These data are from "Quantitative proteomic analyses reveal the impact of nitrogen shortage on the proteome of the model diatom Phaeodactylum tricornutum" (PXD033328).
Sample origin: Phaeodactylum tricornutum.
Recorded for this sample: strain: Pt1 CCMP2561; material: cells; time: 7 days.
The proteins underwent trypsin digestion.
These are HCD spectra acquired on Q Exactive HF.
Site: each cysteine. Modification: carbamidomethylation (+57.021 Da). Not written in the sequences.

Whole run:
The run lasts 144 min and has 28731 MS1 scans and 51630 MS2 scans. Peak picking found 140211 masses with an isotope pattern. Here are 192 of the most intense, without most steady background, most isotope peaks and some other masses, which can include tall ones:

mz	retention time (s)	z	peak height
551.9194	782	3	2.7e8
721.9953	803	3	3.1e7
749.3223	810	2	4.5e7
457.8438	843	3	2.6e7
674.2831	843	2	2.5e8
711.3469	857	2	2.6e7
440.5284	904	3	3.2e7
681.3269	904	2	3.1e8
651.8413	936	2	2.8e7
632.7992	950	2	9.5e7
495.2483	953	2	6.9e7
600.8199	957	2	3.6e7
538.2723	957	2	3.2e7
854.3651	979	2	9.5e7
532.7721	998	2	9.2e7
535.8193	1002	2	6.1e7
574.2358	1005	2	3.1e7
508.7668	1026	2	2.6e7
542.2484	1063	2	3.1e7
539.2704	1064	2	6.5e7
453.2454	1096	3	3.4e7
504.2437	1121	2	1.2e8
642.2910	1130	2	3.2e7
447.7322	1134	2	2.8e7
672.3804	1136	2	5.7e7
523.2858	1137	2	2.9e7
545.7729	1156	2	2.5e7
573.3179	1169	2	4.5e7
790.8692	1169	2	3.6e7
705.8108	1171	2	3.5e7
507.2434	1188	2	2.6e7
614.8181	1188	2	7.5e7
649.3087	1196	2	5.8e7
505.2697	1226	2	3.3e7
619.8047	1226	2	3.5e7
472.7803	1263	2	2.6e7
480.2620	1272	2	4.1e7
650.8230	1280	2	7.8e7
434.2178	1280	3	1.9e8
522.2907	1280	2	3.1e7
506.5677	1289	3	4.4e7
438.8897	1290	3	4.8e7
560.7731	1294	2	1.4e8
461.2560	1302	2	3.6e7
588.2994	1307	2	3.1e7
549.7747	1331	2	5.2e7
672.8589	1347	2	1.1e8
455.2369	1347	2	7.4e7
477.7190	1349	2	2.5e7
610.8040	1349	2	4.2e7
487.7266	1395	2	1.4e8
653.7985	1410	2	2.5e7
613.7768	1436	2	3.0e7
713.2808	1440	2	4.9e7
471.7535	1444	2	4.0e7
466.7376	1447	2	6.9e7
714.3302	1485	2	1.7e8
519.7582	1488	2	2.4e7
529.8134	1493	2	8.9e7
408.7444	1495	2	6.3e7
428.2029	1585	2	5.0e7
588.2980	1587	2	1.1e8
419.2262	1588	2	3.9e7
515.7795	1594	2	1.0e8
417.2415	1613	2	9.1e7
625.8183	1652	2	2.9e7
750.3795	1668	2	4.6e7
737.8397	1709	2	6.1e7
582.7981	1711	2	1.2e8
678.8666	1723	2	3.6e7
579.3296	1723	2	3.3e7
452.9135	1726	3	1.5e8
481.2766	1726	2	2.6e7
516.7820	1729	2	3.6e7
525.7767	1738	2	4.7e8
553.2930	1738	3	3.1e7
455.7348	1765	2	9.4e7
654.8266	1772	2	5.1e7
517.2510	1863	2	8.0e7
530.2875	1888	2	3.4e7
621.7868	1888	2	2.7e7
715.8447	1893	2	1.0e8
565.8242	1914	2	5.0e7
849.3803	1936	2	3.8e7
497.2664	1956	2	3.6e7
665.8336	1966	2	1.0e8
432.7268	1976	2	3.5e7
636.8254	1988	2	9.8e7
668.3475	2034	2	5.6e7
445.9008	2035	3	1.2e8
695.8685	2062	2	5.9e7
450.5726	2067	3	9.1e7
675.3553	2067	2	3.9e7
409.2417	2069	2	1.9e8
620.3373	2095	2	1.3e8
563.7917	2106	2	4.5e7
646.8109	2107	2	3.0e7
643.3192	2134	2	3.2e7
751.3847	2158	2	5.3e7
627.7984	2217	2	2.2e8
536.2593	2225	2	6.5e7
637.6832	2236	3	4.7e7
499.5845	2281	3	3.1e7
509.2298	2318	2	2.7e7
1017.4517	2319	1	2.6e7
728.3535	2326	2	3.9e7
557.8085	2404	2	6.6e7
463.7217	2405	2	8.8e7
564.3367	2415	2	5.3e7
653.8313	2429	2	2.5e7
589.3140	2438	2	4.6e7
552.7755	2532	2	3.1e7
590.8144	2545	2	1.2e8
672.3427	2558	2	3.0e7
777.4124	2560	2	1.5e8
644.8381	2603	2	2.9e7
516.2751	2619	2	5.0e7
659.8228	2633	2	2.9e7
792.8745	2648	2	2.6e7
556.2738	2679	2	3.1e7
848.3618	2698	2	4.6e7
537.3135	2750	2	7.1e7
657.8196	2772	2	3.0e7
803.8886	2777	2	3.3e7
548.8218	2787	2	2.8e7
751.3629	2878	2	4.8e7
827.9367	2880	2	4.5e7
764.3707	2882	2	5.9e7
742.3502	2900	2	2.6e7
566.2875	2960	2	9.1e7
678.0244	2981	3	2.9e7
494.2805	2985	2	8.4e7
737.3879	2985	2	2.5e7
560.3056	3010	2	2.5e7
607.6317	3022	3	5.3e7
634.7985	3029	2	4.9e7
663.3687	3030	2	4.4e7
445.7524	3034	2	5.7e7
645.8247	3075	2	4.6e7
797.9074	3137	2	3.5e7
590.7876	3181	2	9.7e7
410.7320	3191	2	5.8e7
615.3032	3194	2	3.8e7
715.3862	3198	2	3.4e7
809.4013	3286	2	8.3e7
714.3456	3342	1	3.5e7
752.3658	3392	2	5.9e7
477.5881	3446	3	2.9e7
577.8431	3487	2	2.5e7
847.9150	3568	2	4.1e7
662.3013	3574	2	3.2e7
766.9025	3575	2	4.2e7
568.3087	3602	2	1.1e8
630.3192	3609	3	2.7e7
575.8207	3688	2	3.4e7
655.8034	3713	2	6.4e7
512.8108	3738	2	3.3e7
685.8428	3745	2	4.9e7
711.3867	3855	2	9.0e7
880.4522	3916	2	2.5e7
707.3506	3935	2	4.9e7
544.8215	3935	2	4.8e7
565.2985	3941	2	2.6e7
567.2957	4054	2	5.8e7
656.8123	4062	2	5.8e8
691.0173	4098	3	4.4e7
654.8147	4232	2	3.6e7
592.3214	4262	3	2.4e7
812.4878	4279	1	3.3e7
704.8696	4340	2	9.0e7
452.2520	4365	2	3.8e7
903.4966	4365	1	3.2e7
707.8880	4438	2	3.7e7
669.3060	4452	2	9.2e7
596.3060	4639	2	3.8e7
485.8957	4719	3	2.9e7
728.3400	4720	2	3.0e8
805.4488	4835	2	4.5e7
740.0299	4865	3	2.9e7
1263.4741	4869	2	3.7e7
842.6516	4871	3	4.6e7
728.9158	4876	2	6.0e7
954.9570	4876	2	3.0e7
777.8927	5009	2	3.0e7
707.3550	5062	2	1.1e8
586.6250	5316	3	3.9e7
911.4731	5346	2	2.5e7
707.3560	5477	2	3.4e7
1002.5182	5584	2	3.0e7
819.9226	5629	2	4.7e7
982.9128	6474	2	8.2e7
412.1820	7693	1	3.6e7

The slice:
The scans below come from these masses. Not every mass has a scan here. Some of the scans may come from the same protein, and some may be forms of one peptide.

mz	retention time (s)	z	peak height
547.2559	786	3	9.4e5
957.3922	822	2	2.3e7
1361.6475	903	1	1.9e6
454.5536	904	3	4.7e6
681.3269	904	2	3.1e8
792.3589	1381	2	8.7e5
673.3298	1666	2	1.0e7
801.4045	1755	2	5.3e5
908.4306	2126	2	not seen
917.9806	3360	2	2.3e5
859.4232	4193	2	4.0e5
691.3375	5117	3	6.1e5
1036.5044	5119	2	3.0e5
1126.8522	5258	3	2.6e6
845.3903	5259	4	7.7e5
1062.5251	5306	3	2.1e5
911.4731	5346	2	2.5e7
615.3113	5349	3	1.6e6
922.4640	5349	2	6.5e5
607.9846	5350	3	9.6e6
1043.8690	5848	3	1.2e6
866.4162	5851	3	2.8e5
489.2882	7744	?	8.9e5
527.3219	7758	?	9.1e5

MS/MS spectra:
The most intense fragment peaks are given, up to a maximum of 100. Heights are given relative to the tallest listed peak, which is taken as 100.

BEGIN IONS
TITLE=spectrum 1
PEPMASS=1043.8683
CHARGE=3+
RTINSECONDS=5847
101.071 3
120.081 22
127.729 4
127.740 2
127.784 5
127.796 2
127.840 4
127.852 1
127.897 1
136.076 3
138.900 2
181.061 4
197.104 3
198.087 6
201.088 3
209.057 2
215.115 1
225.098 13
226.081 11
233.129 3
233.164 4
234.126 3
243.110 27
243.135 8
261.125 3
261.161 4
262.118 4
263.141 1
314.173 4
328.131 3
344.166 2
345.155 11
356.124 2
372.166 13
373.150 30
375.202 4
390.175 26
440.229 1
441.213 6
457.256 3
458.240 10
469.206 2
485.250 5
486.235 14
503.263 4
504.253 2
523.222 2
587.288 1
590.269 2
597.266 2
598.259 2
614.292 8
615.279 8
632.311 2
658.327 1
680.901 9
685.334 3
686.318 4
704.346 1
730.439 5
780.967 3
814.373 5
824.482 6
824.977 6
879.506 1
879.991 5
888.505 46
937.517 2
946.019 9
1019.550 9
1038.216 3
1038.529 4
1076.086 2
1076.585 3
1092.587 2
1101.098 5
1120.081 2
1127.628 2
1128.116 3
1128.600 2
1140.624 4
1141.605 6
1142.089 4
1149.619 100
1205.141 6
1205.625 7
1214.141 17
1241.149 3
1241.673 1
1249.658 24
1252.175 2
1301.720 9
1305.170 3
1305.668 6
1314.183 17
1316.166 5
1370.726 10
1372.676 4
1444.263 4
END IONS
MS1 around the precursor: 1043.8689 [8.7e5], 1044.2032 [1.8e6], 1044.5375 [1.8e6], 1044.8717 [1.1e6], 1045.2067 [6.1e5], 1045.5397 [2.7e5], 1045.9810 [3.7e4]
Rank 1: QYQLSVQARLKAQQELVDAEQAEQEAR
How sure: doubtful
Protein: J domain-containing protein (PTTT1_LOCUS53430, A0A8J9SJW3), if the peptide is right
Peak assignments: {"1249.658": "b22²⁺", "1314.183": "b23²⁺", "1214.141": "b21²⁺", "486.235": "y4-NH3", "615.279": "y5-NH3", "614.292": "y5-H2O", "1205.625": "b21-NH3²⁺", "1205.141": "b21-H2O²⁺", "1305.668": "b23-NH3²⁺", "1141.605": "b20-NH3²⁺", "814.373": "y7-NH3", "485.250": "y4-H2O", "375.202": "y3", "686.318": "y6-NH3", "1142.089": "y20²⁺", "503.263": "y4", "101.071": "a1", "1038.216": "p-NH3³⁺", "1241.149": "b22-NH3²⁺", "1076.585": "b19-H2O²⁺", "1305.170": "b23-H2O²⁺", "685.334": "y6-H2O", "136.076": "immonium Y", "632.311": "y5"}

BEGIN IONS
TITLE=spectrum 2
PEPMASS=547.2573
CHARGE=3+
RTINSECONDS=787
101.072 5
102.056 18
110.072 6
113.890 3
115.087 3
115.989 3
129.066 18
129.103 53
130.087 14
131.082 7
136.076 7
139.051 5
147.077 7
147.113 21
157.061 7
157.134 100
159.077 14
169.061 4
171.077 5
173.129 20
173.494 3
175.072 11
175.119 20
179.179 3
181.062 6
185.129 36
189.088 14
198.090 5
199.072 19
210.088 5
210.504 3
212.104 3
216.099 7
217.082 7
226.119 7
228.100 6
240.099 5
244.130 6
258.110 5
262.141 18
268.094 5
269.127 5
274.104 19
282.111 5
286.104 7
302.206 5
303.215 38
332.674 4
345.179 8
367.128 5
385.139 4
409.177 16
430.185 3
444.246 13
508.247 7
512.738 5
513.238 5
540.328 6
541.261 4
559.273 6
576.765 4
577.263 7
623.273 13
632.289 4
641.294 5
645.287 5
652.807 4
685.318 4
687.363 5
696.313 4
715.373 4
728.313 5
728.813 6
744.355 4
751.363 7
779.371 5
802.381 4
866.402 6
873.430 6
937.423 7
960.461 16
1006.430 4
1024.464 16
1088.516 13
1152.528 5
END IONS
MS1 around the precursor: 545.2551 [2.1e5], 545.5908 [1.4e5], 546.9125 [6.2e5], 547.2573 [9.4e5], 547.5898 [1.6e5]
Rank 1: LASSEGASADKDVM(ox)DK
How sure: fairly confident
Protein: Uncharacterized protein (PHATRDRAFT_50214, B7GDC2)
Peak assignments: {"157.134": "a2", "129.103": "y1-H2O", "185.129": "b2", "147.113": "y1", "274.104": "internal SEG", "102.056": "immonium E", "262.141": "y2", "960.461": "y9-CH4SO", "1024.464": "y9", "409.177": "y3", "130.087": "y1-NH3", "444.246": "y4-CH4SO", "623.273": "y5", "345.179": "y3-CH4SO", "508.247": "y4", "751.363": "y6", "216.099": "internal GAS", "937.423": "y8", "244.130": "y2-H2O", "728.813": "y14²⁺ M+1", "873.430": "y8-CH4SO", "559.273": "y5-CH4SO", "866.402": "y7", "513.238": "y9²⁺ M+1", "198.090": "internal GAS-H2O", "512.738": "y9²⁺", "240.099": "internal EGA-H2O", "728.313": "y14²⁺", "641.294": "y12²⁺", "258.110": "internal EGA", "1152.528": "y11", "632.289": "y12-H2O²⁺", "576.765": "y11²⁺", "685.318": "b8-H2O"}

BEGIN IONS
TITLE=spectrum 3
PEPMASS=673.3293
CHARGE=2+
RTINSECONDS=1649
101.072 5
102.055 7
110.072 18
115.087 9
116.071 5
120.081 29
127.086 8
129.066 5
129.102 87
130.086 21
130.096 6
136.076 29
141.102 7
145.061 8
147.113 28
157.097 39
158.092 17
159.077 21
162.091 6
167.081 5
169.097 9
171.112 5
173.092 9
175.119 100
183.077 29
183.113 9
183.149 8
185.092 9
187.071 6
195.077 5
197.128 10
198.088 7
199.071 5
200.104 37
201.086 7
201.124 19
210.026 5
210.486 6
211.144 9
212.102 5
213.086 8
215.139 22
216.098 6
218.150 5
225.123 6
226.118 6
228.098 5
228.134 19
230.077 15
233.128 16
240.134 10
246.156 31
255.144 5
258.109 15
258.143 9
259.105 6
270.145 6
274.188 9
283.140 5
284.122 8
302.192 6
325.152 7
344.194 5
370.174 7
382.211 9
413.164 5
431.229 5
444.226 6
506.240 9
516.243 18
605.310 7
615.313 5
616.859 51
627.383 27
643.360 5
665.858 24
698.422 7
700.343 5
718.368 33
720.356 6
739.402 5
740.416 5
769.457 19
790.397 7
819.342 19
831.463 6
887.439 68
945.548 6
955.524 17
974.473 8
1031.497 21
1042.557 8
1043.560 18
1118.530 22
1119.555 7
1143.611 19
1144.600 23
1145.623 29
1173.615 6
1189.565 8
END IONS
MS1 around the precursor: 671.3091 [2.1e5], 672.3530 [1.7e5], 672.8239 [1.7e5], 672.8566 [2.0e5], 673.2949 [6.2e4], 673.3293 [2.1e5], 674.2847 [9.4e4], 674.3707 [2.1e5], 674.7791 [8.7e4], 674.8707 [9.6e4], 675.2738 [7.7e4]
Rank 1: GVASGSPANVMEAR
How sure: confident
Protein: Uncharacterized protein (PHATRDRAFT_50214, B7GDC2)
Peak assignments: {"175.119": "y1", "129.102": "a2", "887.439": "y8", "157.097": "b2", "246.156": "y2", "1118.530": "y11", "1031.497": "y10", "228.134": "b3", "158.092": "y1-NH3", "240.134": "internal VAS-H2O", "382.211": "internal PANV", "258.143": "internal VAS", "506.240": "y4", "974.473": "y9", "1189.565": "y12", "790.397": "y7", "102.055": "immonium E", "370.174": "internal SPAN", "198.088": "internal ASG-H2O", "605.310": "y5", "216.098": "internal ASG", "444.226": "y8²⁺", "283.140": "internal PAN"}
Probably co-isolated: AQTSGEAAPILER/2 at m/z 671.85, with b2 200.104, y5 627.383, y6 698.422, y7 769.457, y9 955.524, y10 1042.557

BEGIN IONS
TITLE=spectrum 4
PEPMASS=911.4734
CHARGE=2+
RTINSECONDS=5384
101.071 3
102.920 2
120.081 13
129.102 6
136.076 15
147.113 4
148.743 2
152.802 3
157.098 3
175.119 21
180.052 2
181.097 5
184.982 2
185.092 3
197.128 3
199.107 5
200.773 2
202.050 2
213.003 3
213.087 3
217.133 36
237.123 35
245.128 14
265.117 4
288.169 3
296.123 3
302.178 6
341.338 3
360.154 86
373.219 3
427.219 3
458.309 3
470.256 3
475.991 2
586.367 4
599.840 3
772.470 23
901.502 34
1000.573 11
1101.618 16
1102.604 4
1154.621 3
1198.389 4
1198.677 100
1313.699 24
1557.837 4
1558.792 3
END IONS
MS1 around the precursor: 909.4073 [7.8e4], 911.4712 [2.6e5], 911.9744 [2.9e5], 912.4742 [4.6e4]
Rank 1: TYPFDPTVESVQVALR
How sure: confident
Protein: Uncharacterized protein (PHATRDRAFT_50214, B7GDC2)
Peak assignments: {"1198.677": "y11", "360.154": "internal PFD", "217.133": "internal PF-CO", "237.123": "a2", "901.502": "y8", "1313.699": "y12", "772.470": "y7", "175.119": "y1", "1101.618": "y10", "136.076": "immonium Y", "245.128": "internal PF", "120.081": "immonium F", "1000.573": "y9", "199.107": "internal PT", "181.097": "internal PT-H2O", "586.367": "y5", "265.117": "b2", "1557.837": "y14", "101.071": "immonium Q", "185.092": "internal DP-CO", "599.840": "y11²⁺", "213.087": "internal DP", "427.219": "internal PTVE", "458.309": "y4"}

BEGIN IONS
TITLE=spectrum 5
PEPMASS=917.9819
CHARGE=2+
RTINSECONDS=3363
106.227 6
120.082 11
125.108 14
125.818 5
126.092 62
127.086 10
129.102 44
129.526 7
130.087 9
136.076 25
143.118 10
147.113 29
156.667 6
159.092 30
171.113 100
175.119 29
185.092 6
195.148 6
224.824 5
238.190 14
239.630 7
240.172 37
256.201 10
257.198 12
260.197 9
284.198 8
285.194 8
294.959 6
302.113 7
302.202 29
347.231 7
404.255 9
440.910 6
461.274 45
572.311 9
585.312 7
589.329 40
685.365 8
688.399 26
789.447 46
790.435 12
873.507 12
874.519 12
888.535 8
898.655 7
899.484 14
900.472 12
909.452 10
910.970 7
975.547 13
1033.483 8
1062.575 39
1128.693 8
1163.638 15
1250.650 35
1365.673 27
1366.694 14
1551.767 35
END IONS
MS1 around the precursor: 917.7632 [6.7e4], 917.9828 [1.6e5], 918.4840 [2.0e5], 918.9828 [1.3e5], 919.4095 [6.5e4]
Rank 1: (ac)-KIWDSTSSVTVQGGSLK
How sure: fairly confident
Protein: Uncharacterized protein (PHATRDRAFT_50214, B7GDC2)
Peak assignments: {"171.113": "b1", "789.447": "y8", "461.274": "y5", "129.102": "y1-H2O", "589.329": "y6", "1062.575": "y11", "1250.650": "y13", "1551.767": "y15", "159.092": "immonium W", "147.113": "y1", "1365.673": "y14", "688.399": "y7", "1163.638": "y12", "975.547": "y10", "143.118": "a1", "256.201": "a2", "909.452": "p-NH3²⁺", "572.311": "y6-NH3", "260.197": "y2", "130.087": "y1-NH3", "404.255": "y4", "284.198": "b2", "585.312": "b4", "302.113": "internal WD", "347.231": "y3"}

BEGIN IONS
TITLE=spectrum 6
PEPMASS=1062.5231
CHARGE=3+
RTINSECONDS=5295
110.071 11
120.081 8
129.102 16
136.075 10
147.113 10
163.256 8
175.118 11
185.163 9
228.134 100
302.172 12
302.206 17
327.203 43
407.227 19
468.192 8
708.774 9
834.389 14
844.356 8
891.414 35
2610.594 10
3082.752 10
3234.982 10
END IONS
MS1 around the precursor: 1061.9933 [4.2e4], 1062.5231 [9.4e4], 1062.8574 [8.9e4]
Rank 1: VQVVMNTEGRPLDADIELWQGPDNTPYK
How sure: tentative
Protein: Uncharacterized protein (PHATRDRAFT_50214, B7GDC2), if the peptide is right
Peak assignments: {"228.134": "b2", "327.203": "b3", "891.414": "y8", "407.227": "y3", "129.102": "y1-H2O", "834.389": "y7", "147.113": "y1", "136.075": "immonium Y"}

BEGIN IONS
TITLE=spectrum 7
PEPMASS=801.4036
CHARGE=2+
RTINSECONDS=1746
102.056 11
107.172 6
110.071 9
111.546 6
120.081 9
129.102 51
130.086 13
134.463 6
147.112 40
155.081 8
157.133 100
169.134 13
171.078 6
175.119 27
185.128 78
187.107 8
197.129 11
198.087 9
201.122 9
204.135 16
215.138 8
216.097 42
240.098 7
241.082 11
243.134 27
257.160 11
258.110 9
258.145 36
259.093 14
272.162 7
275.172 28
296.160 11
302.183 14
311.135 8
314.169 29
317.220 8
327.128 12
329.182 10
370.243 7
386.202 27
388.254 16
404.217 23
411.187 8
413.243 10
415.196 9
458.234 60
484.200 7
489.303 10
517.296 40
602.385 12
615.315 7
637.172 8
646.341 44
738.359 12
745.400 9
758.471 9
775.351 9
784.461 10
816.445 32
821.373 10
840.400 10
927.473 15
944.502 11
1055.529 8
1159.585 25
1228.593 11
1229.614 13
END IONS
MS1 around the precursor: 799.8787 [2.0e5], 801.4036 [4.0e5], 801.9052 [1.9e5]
Rank 1: ALEESQQAVELEQK
How sure: confident
Protein: J domain-containing protein (PTTT1_LOCUS53430, A0A8J9SJW3)
Peak assignments: {"157.133": "a2", "185.128": "b2", "129.102": "y1-H2O", "646.341": "y5", "216.097": "internal SQ", "147.112": "y1", "517.296": "y4", "258.145": "y2-NH3", "816.445": "y7", "314.169": "b3", "275.172": "y2", "243.134": "internal LE", "386.202": "y3-H2O", "1159.585": "y10", "404.217": "y3", "927.473": "y8-NH3", "259.093": "internal EE", "130.086": "y1-NH3", "296.160": "b3-H2O", "102.056": "immonium E", "241.082": "internal EE-H2O", "257.160": "y2-H2O", "944.502": "y8", "745.400": "y6", "258.110": "internal EQ", "198.087": "internal SQ-H2O", "415.196": "internal SQQA", "1055.529": "y9-NH3", "215.138": "internal LE-CO", "240.098": "internal EQ-H2O"}

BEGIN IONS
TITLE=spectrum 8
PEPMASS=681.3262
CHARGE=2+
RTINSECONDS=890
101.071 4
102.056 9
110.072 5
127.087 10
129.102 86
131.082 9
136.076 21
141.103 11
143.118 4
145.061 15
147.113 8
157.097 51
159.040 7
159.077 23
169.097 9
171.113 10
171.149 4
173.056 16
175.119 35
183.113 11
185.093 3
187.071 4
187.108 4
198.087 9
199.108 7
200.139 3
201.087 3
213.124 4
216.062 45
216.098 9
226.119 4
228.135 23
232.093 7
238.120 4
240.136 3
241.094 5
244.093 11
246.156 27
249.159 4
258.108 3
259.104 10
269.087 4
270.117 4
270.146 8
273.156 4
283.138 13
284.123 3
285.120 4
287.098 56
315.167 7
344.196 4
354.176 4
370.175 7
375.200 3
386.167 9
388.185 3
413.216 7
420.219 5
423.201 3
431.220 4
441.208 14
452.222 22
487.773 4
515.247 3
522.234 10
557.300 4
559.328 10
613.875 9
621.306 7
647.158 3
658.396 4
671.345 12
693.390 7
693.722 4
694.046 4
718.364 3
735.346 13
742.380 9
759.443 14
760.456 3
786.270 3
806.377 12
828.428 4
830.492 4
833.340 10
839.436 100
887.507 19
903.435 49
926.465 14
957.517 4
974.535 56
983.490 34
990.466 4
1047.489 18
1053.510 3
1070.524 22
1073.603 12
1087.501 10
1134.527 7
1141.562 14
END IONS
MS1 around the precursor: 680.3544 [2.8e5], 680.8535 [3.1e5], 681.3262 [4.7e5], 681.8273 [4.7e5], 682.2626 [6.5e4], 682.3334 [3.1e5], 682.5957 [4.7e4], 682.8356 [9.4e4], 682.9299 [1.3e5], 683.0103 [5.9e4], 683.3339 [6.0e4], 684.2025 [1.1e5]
Compared with scan 3, the neutral mass is about 15.99 Da heavier. Recurring here: scan 3's b2, b3, y1 and y2. Shifted by that mass, divided by the ion's charge: that scan's y4 to 522.234, y5 to 621.306, y7 to 806.377, y8 to 903.435, y8²⁺ to 452.222.
Rank 1: GVASGSPANVM(ox)EAR
How sure: confident
Protein: Uncharacterized protein (PHATRDRAFT_50214, B7GDC2)
Peak assignments: {"839.436": "y8-CH4SO", "129.102": "a2", "157.097": "b2", "903.435": "y8", "175.119": "y1", "983.490": "y10-CH4SO", "246.156": "y2", "228.135": "b3", "452.222": "y8²⁺", "1070.524": "y11-CH4SO", "1047.489": "y10", "926.465": "y9-CH4SO", "1141.562": "y12-CH4SO", "441.208": "b6-H2O", "283.138": "internal PAN", "735.346": "y6", "671.345": "y6-CH4SO", "806.377": "y7", "522.234": "y4", "198.087": "internal ASG-H2O", "742.380": "y7-CH4SO", "102.056": "immonium E", "216.098": "internal ASG", "1134.527": "y11", "370.175": "internal SPAN", "232.093": "internal SGS", "315.167": "b4", "621.306": "y5", "420.219": "y8-CH4SO²⁺", "557.300": "y5-CH4SO", "990.466": "y9", "354.176": "b5-H2O", "375.200": "y3", "515.247": "y10-H2O²⁺", "200.139": "a3"}

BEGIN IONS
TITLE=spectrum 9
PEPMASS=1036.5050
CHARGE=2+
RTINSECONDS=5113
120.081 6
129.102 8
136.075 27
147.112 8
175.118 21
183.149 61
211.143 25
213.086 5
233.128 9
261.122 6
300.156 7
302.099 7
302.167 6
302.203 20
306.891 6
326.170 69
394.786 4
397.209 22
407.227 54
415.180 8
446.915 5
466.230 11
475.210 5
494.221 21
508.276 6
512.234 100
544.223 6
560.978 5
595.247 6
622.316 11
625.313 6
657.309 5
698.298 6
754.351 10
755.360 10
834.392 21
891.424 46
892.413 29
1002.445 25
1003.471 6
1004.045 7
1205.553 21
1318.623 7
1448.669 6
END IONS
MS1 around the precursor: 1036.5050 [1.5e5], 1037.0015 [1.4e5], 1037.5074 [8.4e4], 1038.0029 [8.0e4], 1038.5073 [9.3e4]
Rank 1: PLDADIELWQGPDNTPYK
How sure: confident
Protein: Uncharacterized protein (PHATRDRAFT_50214, B7GDC2)
Peak assignments: {"512.234": "b5", "326.170": "b3", "183.149": "a2", "407.227": "y3", "891.424": "y8", "136.075": "immonium Y", "1002.445": "y9-NH3", "211.143": "b2", "397.209": "b4", "834.392": "y7", "494.221": "b5-H2O", "1205.553": "y10", "622.316": "y5", "754.351": "b7", "233.128": "internal PY-CO", "415.180": "internal LDAD", "129.102": "y1-H2O", "147.112": "y1", "300.156": "internal LDA", "1318.623": "y11", "302.099": "internal DAD", "625.313": "b6", "261.122": "internal PY", "508.276": "y4", "213.086": "internal PD"}

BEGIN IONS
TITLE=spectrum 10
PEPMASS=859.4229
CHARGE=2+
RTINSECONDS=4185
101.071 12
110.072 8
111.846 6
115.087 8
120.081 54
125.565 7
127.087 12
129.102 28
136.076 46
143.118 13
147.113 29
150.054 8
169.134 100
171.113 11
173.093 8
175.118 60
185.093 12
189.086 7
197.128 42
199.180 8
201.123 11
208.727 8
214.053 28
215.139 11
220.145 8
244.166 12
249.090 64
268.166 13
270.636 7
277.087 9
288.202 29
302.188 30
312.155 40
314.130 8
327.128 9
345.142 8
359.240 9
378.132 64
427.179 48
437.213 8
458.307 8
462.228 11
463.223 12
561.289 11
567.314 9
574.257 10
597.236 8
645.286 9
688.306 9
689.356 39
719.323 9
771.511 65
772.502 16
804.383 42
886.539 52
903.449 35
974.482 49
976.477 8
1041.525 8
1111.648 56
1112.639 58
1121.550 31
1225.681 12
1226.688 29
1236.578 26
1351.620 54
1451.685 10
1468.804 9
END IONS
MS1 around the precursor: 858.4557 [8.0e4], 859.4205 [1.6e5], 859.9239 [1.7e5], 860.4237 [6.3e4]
Rank 1: GLPVDDFAVDQVSAER
How sure: confident
Protein: J domain-containing protein (PTTT1_LOCUS53430, A0A8J9SJW3)
Peak assignments: {"175.118": "y1", "120.081": "immonium F", "1351.620": "y12", "974.482": "y9", "427.179": "internal PVDD", "804.383": "y7", "312.155": "internal PVD", "689.356": "y6", "903.449": "y8", "1121.550": "y10", "1236.578": "y11", "268.166": "b3", "143.118": "a2", "101.071": "immonium Q", "462.228": "y4", "171.113": "b2", "561.289": "y5", "645.286": "internal PVDDFA"}

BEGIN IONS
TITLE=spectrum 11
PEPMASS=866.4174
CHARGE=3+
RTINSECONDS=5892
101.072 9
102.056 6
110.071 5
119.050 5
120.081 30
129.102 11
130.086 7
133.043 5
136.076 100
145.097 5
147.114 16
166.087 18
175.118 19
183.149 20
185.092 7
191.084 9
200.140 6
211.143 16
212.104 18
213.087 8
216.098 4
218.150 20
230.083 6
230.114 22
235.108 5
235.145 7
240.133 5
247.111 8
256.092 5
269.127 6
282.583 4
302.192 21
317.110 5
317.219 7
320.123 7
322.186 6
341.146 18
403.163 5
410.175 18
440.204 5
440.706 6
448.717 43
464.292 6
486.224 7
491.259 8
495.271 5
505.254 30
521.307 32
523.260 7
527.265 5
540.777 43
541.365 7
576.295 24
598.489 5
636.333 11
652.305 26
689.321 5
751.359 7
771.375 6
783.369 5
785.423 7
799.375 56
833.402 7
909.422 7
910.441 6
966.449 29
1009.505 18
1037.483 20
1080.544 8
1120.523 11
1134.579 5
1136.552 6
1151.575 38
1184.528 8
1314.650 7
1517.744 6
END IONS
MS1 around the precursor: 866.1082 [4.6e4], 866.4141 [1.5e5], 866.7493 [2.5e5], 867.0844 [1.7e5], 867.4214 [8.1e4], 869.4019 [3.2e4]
Rank 1: NTGHLEFPLAAYVM(ox)AGSADN(deam)GFVAK
How sure: confident
Protein: Uncharacterized protein (PHATRDRAFT_50214, B7GDC2)
Peak assignments: {"136.076": "immonium Y", "799.375": "b7", "448.717": "b8²⁺", "540.777": "b10²⁺", "1151.575": "b11", "521.307": "y5", "505.254": "b9²⁺", "120.081": "immonium F", "966.449": "y10", "652.305": "b6", "576.295": "b11²⁺", "1037.483": "y11", "183.149": "internal PL-CO", "218.150": "y2", "410.175": "b4", "1009.505": "b9", "147.114": "y1", "211.143": "internal PL", "636.333": "y6", "129.102": "y1-H2O", "1120.523": "y12-CH4SO", "1184.528": "y12", "1080.544": "b10", "247.111": "internal VM(ox)", "1314.650": "b12", "751.359": "y7", "320.123": "internal N(deam)GF", "317.219": "y3", "130.086": "y1-NH3", "523.260": "b5", "909.422": "y9", "771.375": "a7", "102.056": "immonium E", "440.706": "b8-NH3²⁺ M+1", "464.292": "y4", "200.140": "y2-H2O", "235.108": "internal AY", "110.071": "immonium H", "440.204": "b8-NH3²⁺", "256.092": "b3-NH3", "216.098": "b2"}

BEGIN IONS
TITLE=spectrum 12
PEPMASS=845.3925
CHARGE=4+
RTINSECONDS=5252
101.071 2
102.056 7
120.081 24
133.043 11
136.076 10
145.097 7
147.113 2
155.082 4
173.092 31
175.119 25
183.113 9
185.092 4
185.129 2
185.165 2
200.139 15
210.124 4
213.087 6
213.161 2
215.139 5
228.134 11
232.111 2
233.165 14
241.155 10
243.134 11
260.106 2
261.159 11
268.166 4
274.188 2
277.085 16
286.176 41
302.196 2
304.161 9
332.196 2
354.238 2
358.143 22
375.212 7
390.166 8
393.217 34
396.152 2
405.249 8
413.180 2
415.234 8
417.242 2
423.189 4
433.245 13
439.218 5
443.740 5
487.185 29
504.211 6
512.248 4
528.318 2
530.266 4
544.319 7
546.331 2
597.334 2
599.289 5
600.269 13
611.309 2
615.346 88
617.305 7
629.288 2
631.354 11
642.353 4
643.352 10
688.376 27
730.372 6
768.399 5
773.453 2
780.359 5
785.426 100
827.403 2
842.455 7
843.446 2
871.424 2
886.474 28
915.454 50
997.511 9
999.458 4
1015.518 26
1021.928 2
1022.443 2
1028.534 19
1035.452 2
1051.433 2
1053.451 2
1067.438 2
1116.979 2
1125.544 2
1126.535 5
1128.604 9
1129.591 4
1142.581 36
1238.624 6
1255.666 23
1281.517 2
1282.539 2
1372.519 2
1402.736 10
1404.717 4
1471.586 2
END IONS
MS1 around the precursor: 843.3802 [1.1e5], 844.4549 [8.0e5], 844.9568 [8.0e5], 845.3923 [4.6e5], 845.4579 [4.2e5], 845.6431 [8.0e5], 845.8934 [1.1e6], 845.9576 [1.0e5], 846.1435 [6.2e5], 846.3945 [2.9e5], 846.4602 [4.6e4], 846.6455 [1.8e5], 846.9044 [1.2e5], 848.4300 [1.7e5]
Rank 1: QVM(ox)ELYTEDGM(ox)DRPFFCVIETPGSGNVVR
How sure: fairly confident
Protein: Uncharacterized protein (PHATRDRAFT_50214, B7GDC2)
Peak assignments: {"785.426": "y8", "393.217": "y8²⁺", "487.185": "b4-NH3", "886.474": "y9", "688.376": "y7", "1015.518": "y10", "175.119": "y1", "120.081": "immonium F", "358.143": "b3-NH3", "277.085": "internal M(ox)E", "200.139": "a2", "600.269": "b5-NH3", "631.354": "y6", "133.043": "immonium C(cam)", "228.134": "b2", "243.134": "internal EL", "136.076": "immonium Y", "1128.604": "y11", "997.511": "y10-H2O", "390.166": "internal M(ox)EL", "544.319": "y5", "617.305": "b5", "102.056": "immonium E", "504.211": "b4", "768.399": "y8-NH3", "780.359": "b6", "443.740": "y9²⁺", "215.139": "internal EL-CO", "599.289": "b5-H2O", "210.124": "b2-H2O", "155.082": "internal PG", "512.248": "internal PGSGNV", "101.071": "a1", "213.161": "internal VI", "260.106": "internal CV", "185.165": "internal VI-CO", "1067.438": "b17-H2O²⁺", "232.111": "internal CV-CO", "413.180": "internal PGSGN", "274.188": "y2", "1116.979": "b18-H2O²⁺"}
Probably co-isolated: TALFLNLANDPTIER/2 at m/z 844.45, with b2 173.092, b3 286.176, y2 304.161, b4 433.245, b5 546.331, y5 615.346, y6 730.372, b7 773.453, y8 915.454, y9 1028.534, y10 1142.581, y11 1255.666, y12 1402.736

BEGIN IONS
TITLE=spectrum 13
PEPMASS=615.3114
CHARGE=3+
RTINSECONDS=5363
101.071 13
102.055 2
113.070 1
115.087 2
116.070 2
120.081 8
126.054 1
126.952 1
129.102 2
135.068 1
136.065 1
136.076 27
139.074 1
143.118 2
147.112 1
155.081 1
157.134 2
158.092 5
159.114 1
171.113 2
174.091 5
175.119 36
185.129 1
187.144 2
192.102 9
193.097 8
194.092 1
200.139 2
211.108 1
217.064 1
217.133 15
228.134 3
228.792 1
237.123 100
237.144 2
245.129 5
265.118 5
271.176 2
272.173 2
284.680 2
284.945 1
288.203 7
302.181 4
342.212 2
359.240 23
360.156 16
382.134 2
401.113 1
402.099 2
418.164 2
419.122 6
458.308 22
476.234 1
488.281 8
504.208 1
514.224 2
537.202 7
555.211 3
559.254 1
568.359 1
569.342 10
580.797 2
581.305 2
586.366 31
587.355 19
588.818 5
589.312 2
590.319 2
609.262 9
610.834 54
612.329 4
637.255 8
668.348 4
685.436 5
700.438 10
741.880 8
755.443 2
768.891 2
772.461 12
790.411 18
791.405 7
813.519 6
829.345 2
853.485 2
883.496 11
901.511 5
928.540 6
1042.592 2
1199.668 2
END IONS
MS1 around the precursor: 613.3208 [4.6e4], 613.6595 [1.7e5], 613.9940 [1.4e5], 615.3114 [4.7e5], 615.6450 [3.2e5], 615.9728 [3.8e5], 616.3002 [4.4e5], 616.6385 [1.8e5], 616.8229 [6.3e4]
Relative to scan 4, this peptide measures about 21.98 Da heavier. Shared peaks include scan 4's b2, y1, y4, y5 and y7. Moved by the same mass, divided by the ion's charge: that scan's y11²⁺ to 610.834.
Rank 1: TYPFDPTVESVQVALR with a sodium ion in place of a proton (+21.982 Da); the site is not settled
How sure: fairly confident
Protein: Uncharacterized protein (PHATRDRAFT_50214, B7GDC2)
Peak assignments: {"237.123": "a2", "610.834": "y11²⁺", "175.119": "y1", "586.366": "y5", "136.076": "immonium Y", "359.240": "y3", "458.308": "y4", "790.411": "y14²⁺", "360.156": "internal PFD", "217.133": "internal PF-CO", "101.071": "immonium Q", "772.461": "y7", "569.342": "y5-NH3", "120.081": "immonium F", "741.880": "y13²⁺", "288.203": "y2", "158.092": "y1-NH3", "245.129": "internal PF", "265.118": "b2", "685.436": "y6", "668.348": "y12²⁺", "228.134": "internal VQ", "271.176": "y2-NH3", "157.134": "internal AL-CO", "143.118": "internal VA-CO", "200.139": "internal VQ-CO", "755.443": "y7-NH3", "171.113": "internal VA", "342.212": "y3-NH3", "185.129": "internal AL"}

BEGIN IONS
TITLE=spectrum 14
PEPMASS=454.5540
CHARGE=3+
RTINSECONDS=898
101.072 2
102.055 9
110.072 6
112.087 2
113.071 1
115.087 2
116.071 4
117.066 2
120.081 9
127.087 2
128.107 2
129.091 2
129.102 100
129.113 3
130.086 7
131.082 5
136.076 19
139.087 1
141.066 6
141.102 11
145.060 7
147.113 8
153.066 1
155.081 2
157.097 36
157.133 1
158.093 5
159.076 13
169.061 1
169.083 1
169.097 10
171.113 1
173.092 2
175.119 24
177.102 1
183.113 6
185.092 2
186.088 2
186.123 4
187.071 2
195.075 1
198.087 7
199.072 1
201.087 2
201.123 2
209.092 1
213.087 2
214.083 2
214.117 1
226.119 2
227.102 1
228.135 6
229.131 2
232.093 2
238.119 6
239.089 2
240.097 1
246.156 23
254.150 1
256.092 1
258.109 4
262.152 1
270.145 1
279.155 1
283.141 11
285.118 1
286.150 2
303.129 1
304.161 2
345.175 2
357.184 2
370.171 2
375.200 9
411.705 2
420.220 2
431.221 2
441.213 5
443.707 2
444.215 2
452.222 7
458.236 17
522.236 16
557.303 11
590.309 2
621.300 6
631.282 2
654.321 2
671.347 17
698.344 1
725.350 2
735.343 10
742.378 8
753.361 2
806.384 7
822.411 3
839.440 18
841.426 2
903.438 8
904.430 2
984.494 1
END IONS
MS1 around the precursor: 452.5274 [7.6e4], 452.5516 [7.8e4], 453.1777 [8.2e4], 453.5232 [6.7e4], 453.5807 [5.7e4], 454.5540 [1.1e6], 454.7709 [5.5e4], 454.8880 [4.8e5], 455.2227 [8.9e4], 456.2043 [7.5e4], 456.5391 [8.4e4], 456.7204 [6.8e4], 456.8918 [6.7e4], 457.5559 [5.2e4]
Same neutral mass as scan 8, at another charge and at about the same time. Recurring here: that scan's y2, y3, y4, y5, y6, y7, y8 and y8²⁺.
Rank 1: GVASGSPANVM(ox)EAR
How sure: confident
Protein: Uncharacterized protein (PHATRDRAFT_50214, B7GDC2)
Peak assignments: {"129.102": "a2", "157.097": "b2", "175.119": "y1", "246.156": "y2", "839.440": "y8-CH4SO", "458.236": "y4-CH4SO", "671.347": "y6-CH4SO", "522.236": "y4", "159.076": "internal AS", "141.102": "internal PA-CO", "557.303": "y5-CH4SO", "283.141": "internal PAN", "169.097": "internal PA", "735.343": "y6", "102.055": "immonium E", "375.200": "y3", "903.438": "y8", "145.060": "internal SG", "452.222": "y8²⁺", "806.384": "y7", "228.135": "b3", "141.066": "internal AS-H2O", "621.300": "y5", "131.082": "internal AS-CO", "158.093": "y1-NH3", "441.213": "b6-H2O", "186.123": "internal NV-CO", "822.411": "b10-H2O", "129.113": "immonium R", "420.220": "y8-CH4SO²⁺", "173.092": "internal EA-CO", "185.092": "internal SP", "186.088": "internal AN", "443.707": "y8-NH3²⁺", "201.087": "internal EA", "370.171": "internal SPAN", "117.066": "internal SG-CO", "229.131": "y2-NH3", "232.093": "internal SGS", "112.087": "immonium R-NH3", "214.083": "internal SGS-H2O", "171.113": "internal VA", "139.087": "b2-H2O", "214.117": "internal NV", "303.129": "internal ASGS"}

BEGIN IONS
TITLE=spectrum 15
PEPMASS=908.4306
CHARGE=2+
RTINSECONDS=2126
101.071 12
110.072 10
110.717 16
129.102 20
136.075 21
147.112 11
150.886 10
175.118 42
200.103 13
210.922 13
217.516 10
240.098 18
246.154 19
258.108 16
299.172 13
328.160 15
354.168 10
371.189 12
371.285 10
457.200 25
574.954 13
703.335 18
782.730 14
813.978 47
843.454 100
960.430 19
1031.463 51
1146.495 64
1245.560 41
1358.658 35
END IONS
Rank 1: AQQELVDAEQAEQEAR at M+1
How sure: confident
Protein: J domain-containing protein (PTTT1_LOCUS53430, A0A8J9SJW3)
Peak assignments: {"1146.495": "y10", "1031.463": "y9", "175.118": "y1", "1245.560": "y11", "1358.658": "y12", "457.200": "b4", "246.154": "y2", "960.430": "y8", "240.098": "internal QE-H2O", "703.335": "y6", "258.108": "internal QE", "328.160": "b3", "200.103": "b2", "101.071": "immonium Q", "371.189": "internal QEL"}

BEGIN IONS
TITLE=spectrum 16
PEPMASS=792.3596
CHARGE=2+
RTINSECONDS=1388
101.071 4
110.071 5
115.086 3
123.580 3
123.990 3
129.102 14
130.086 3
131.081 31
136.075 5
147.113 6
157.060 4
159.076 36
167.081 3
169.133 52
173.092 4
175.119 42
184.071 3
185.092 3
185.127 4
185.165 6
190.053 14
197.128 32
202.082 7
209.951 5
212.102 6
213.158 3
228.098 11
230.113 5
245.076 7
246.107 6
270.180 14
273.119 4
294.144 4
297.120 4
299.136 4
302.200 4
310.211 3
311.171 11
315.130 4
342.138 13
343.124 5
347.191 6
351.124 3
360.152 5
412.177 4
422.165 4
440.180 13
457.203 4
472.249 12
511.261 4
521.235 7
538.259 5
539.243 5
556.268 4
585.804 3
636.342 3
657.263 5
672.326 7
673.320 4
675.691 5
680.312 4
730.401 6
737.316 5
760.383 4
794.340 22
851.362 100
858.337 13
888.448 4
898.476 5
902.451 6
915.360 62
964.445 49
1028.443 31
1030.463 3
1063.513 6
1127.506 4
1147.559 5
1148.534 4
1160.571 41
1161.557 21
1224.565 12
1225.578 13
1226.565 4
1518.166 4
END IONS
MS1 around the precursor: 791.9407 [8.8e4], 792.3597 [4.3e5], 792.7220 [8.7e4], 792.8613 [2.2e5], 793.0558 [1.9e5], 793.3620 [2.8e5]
Rank 1: SASNPVIGGGSGYM(ox)DR
How sure: confident
Protein: Uncharacterized protein (PHATRDRAFT_50214, B7GDC2)
Peak assignments: {"851.362": "y9-CH4SO", "915.360": "y9", "964.445": "y10-CH4SO", "175.119": "y1", "1160.571": "y12-CH4SO", "159.076": "b2", "131.081": "a2", "1028.443": "y10", "794.340": "y8-CH4SO", "270.180": "internal VIG", "858.337": "y8", "342.138": "b4-H2O", "440.180": "b5-NH3", "1225.578": "y12 M+1", "1224.565": "y12", "311.171": "internal NPV", "228.098": "b3-H2O", "202.082": "internal GGS", "246.107": "b3", "1063.513": "y11-CH4SO", "136.075": "immonium Y", "657.263": "y5", "737.316": "y7-CH4SO", "539.243": "b6-NH3", "538.259": "b6-H2O", "360.152": "b4", "343.124": "b4-NH3", "299.136": "internal SNP", "457.203": "b5", "273.119": "y2-NH3", "556.268": "b6", "1127.506": "y11", "184.071": "internal GGS-H2O", "310.211": "internal PVI"}

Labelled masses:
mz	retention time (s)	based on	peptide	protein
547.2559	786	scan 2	LASSEGASADKDVM(ox)DK	Uncharacterized protein (B7GDC2)
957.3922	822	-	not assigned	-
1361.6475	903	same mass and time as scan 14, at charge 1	GVASGSPANVM(ox)EAR	Uncharacterized protein (B7GDC2)
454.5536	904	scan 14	GVASGSPANVM(ox)EAR	Uncharacterized protein (B7GDC2)
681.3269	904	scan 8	GVASGSPANVM(ox)EAR	Uncharacterized protein (B7GDC2)
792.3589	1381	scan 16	SASNPVIGGGSGYM(ox)DR	Uncharacterized protein (B7GDC2)
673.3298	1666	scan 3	GVASGSPANVMEAR	Uncharacterized protein (B7GDC2)
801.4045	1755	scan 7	ALEESQQAVELEQK	J domain-containing protein (A0A8J9SJW3)
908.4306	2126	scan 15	AQQELVDAEQAEQEAR at M+1	J domain-containing protein (A0A8J9SJW3)
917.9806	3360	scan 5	(ac)-KIWDSTSSVTVQGGSLK	Uncharacterized protein (B7GDC2)
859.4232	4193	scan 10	GLPVDDFAVDQVSAER	J domain-containing protein (A0A8J9SJW3)
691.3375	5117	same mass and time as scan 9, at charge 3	PLDADIELWQGPDNTPYK	Uncharacterized protein (B7GDC2)
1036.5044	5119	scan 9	PLDADIELWQGPDNTPYK	Uncharacterized protein (B7GDC2)
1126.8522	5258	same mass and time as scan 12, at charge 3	QVM(ox)ELYTEDGM(ox)DRPFFCVIETPGSGNVVR	Uncharacterized protein (B7GDC2)
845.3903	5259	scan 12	QVM(ox)ELYTEDGM(ox)DRPFFCVIETPGSGNVVR	Uncharacterized protein (B7GDC2)
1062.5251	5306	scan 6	VQVVMNTEGRPLDADIELWQGPDNTPYK (uncertain)	Uncharacterized protein (B7GDC2), if the peptide is right
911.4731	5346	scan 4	TYPFDPTVESVQVALR	Uncharacterized protein (B7GDC2)
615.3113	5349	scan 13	TYPFDPTVESVQVALR, carrying a sodium ion in place of a proton (+21.982 Da) at an undetermined site	Uncharacterized protein (B7GDC2)
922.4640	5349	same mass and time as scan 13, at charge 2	TYPFDPTVESVQVALR with a sodium ion in place of a proton (+21.982 Da) (unlocalised)	Uncharacterized protein (B7GDC2)
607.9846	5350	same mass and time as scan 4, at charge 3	TYPFDPTVESVQVALR	Uncharacterized protein (B7GDC2)
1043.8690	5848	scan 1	QYQLSVQARLKAQQELVDAEQAEQEAR (only a guess)	J domain-containing protein (A0A8J9SJW3), if the peptide is right
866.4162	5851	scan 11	NTGHLEFPLAAYVM(ox)AGSADN(deam)GFVAK	Uncharacterized protein (B7GDC2)
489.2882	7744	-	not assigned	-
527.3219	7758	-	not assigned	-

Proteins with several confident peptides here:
- Scans 2, 3, 4, 5, 8, 9, 11, 12, 13, 14 and 16: 8 peptides of Uncharacterized protein (PHATRDRAFT_50214, B7GDC2). These scans cover residues 63-78, 80-93, 118-134, 156-173, 203-227, 244-259, 280-308 and 333-348 of its 383 residues. Scan 6 may belong here too.
- Scans 7, 10 and 15: 3 peptides of J domain-containing protein (PTTT1_LOCUS53430, A0A8J9SJW3). These scans cover residues 277-290, 380-395 and 463-478 of its 525 residues. Scan 1 may belong here too.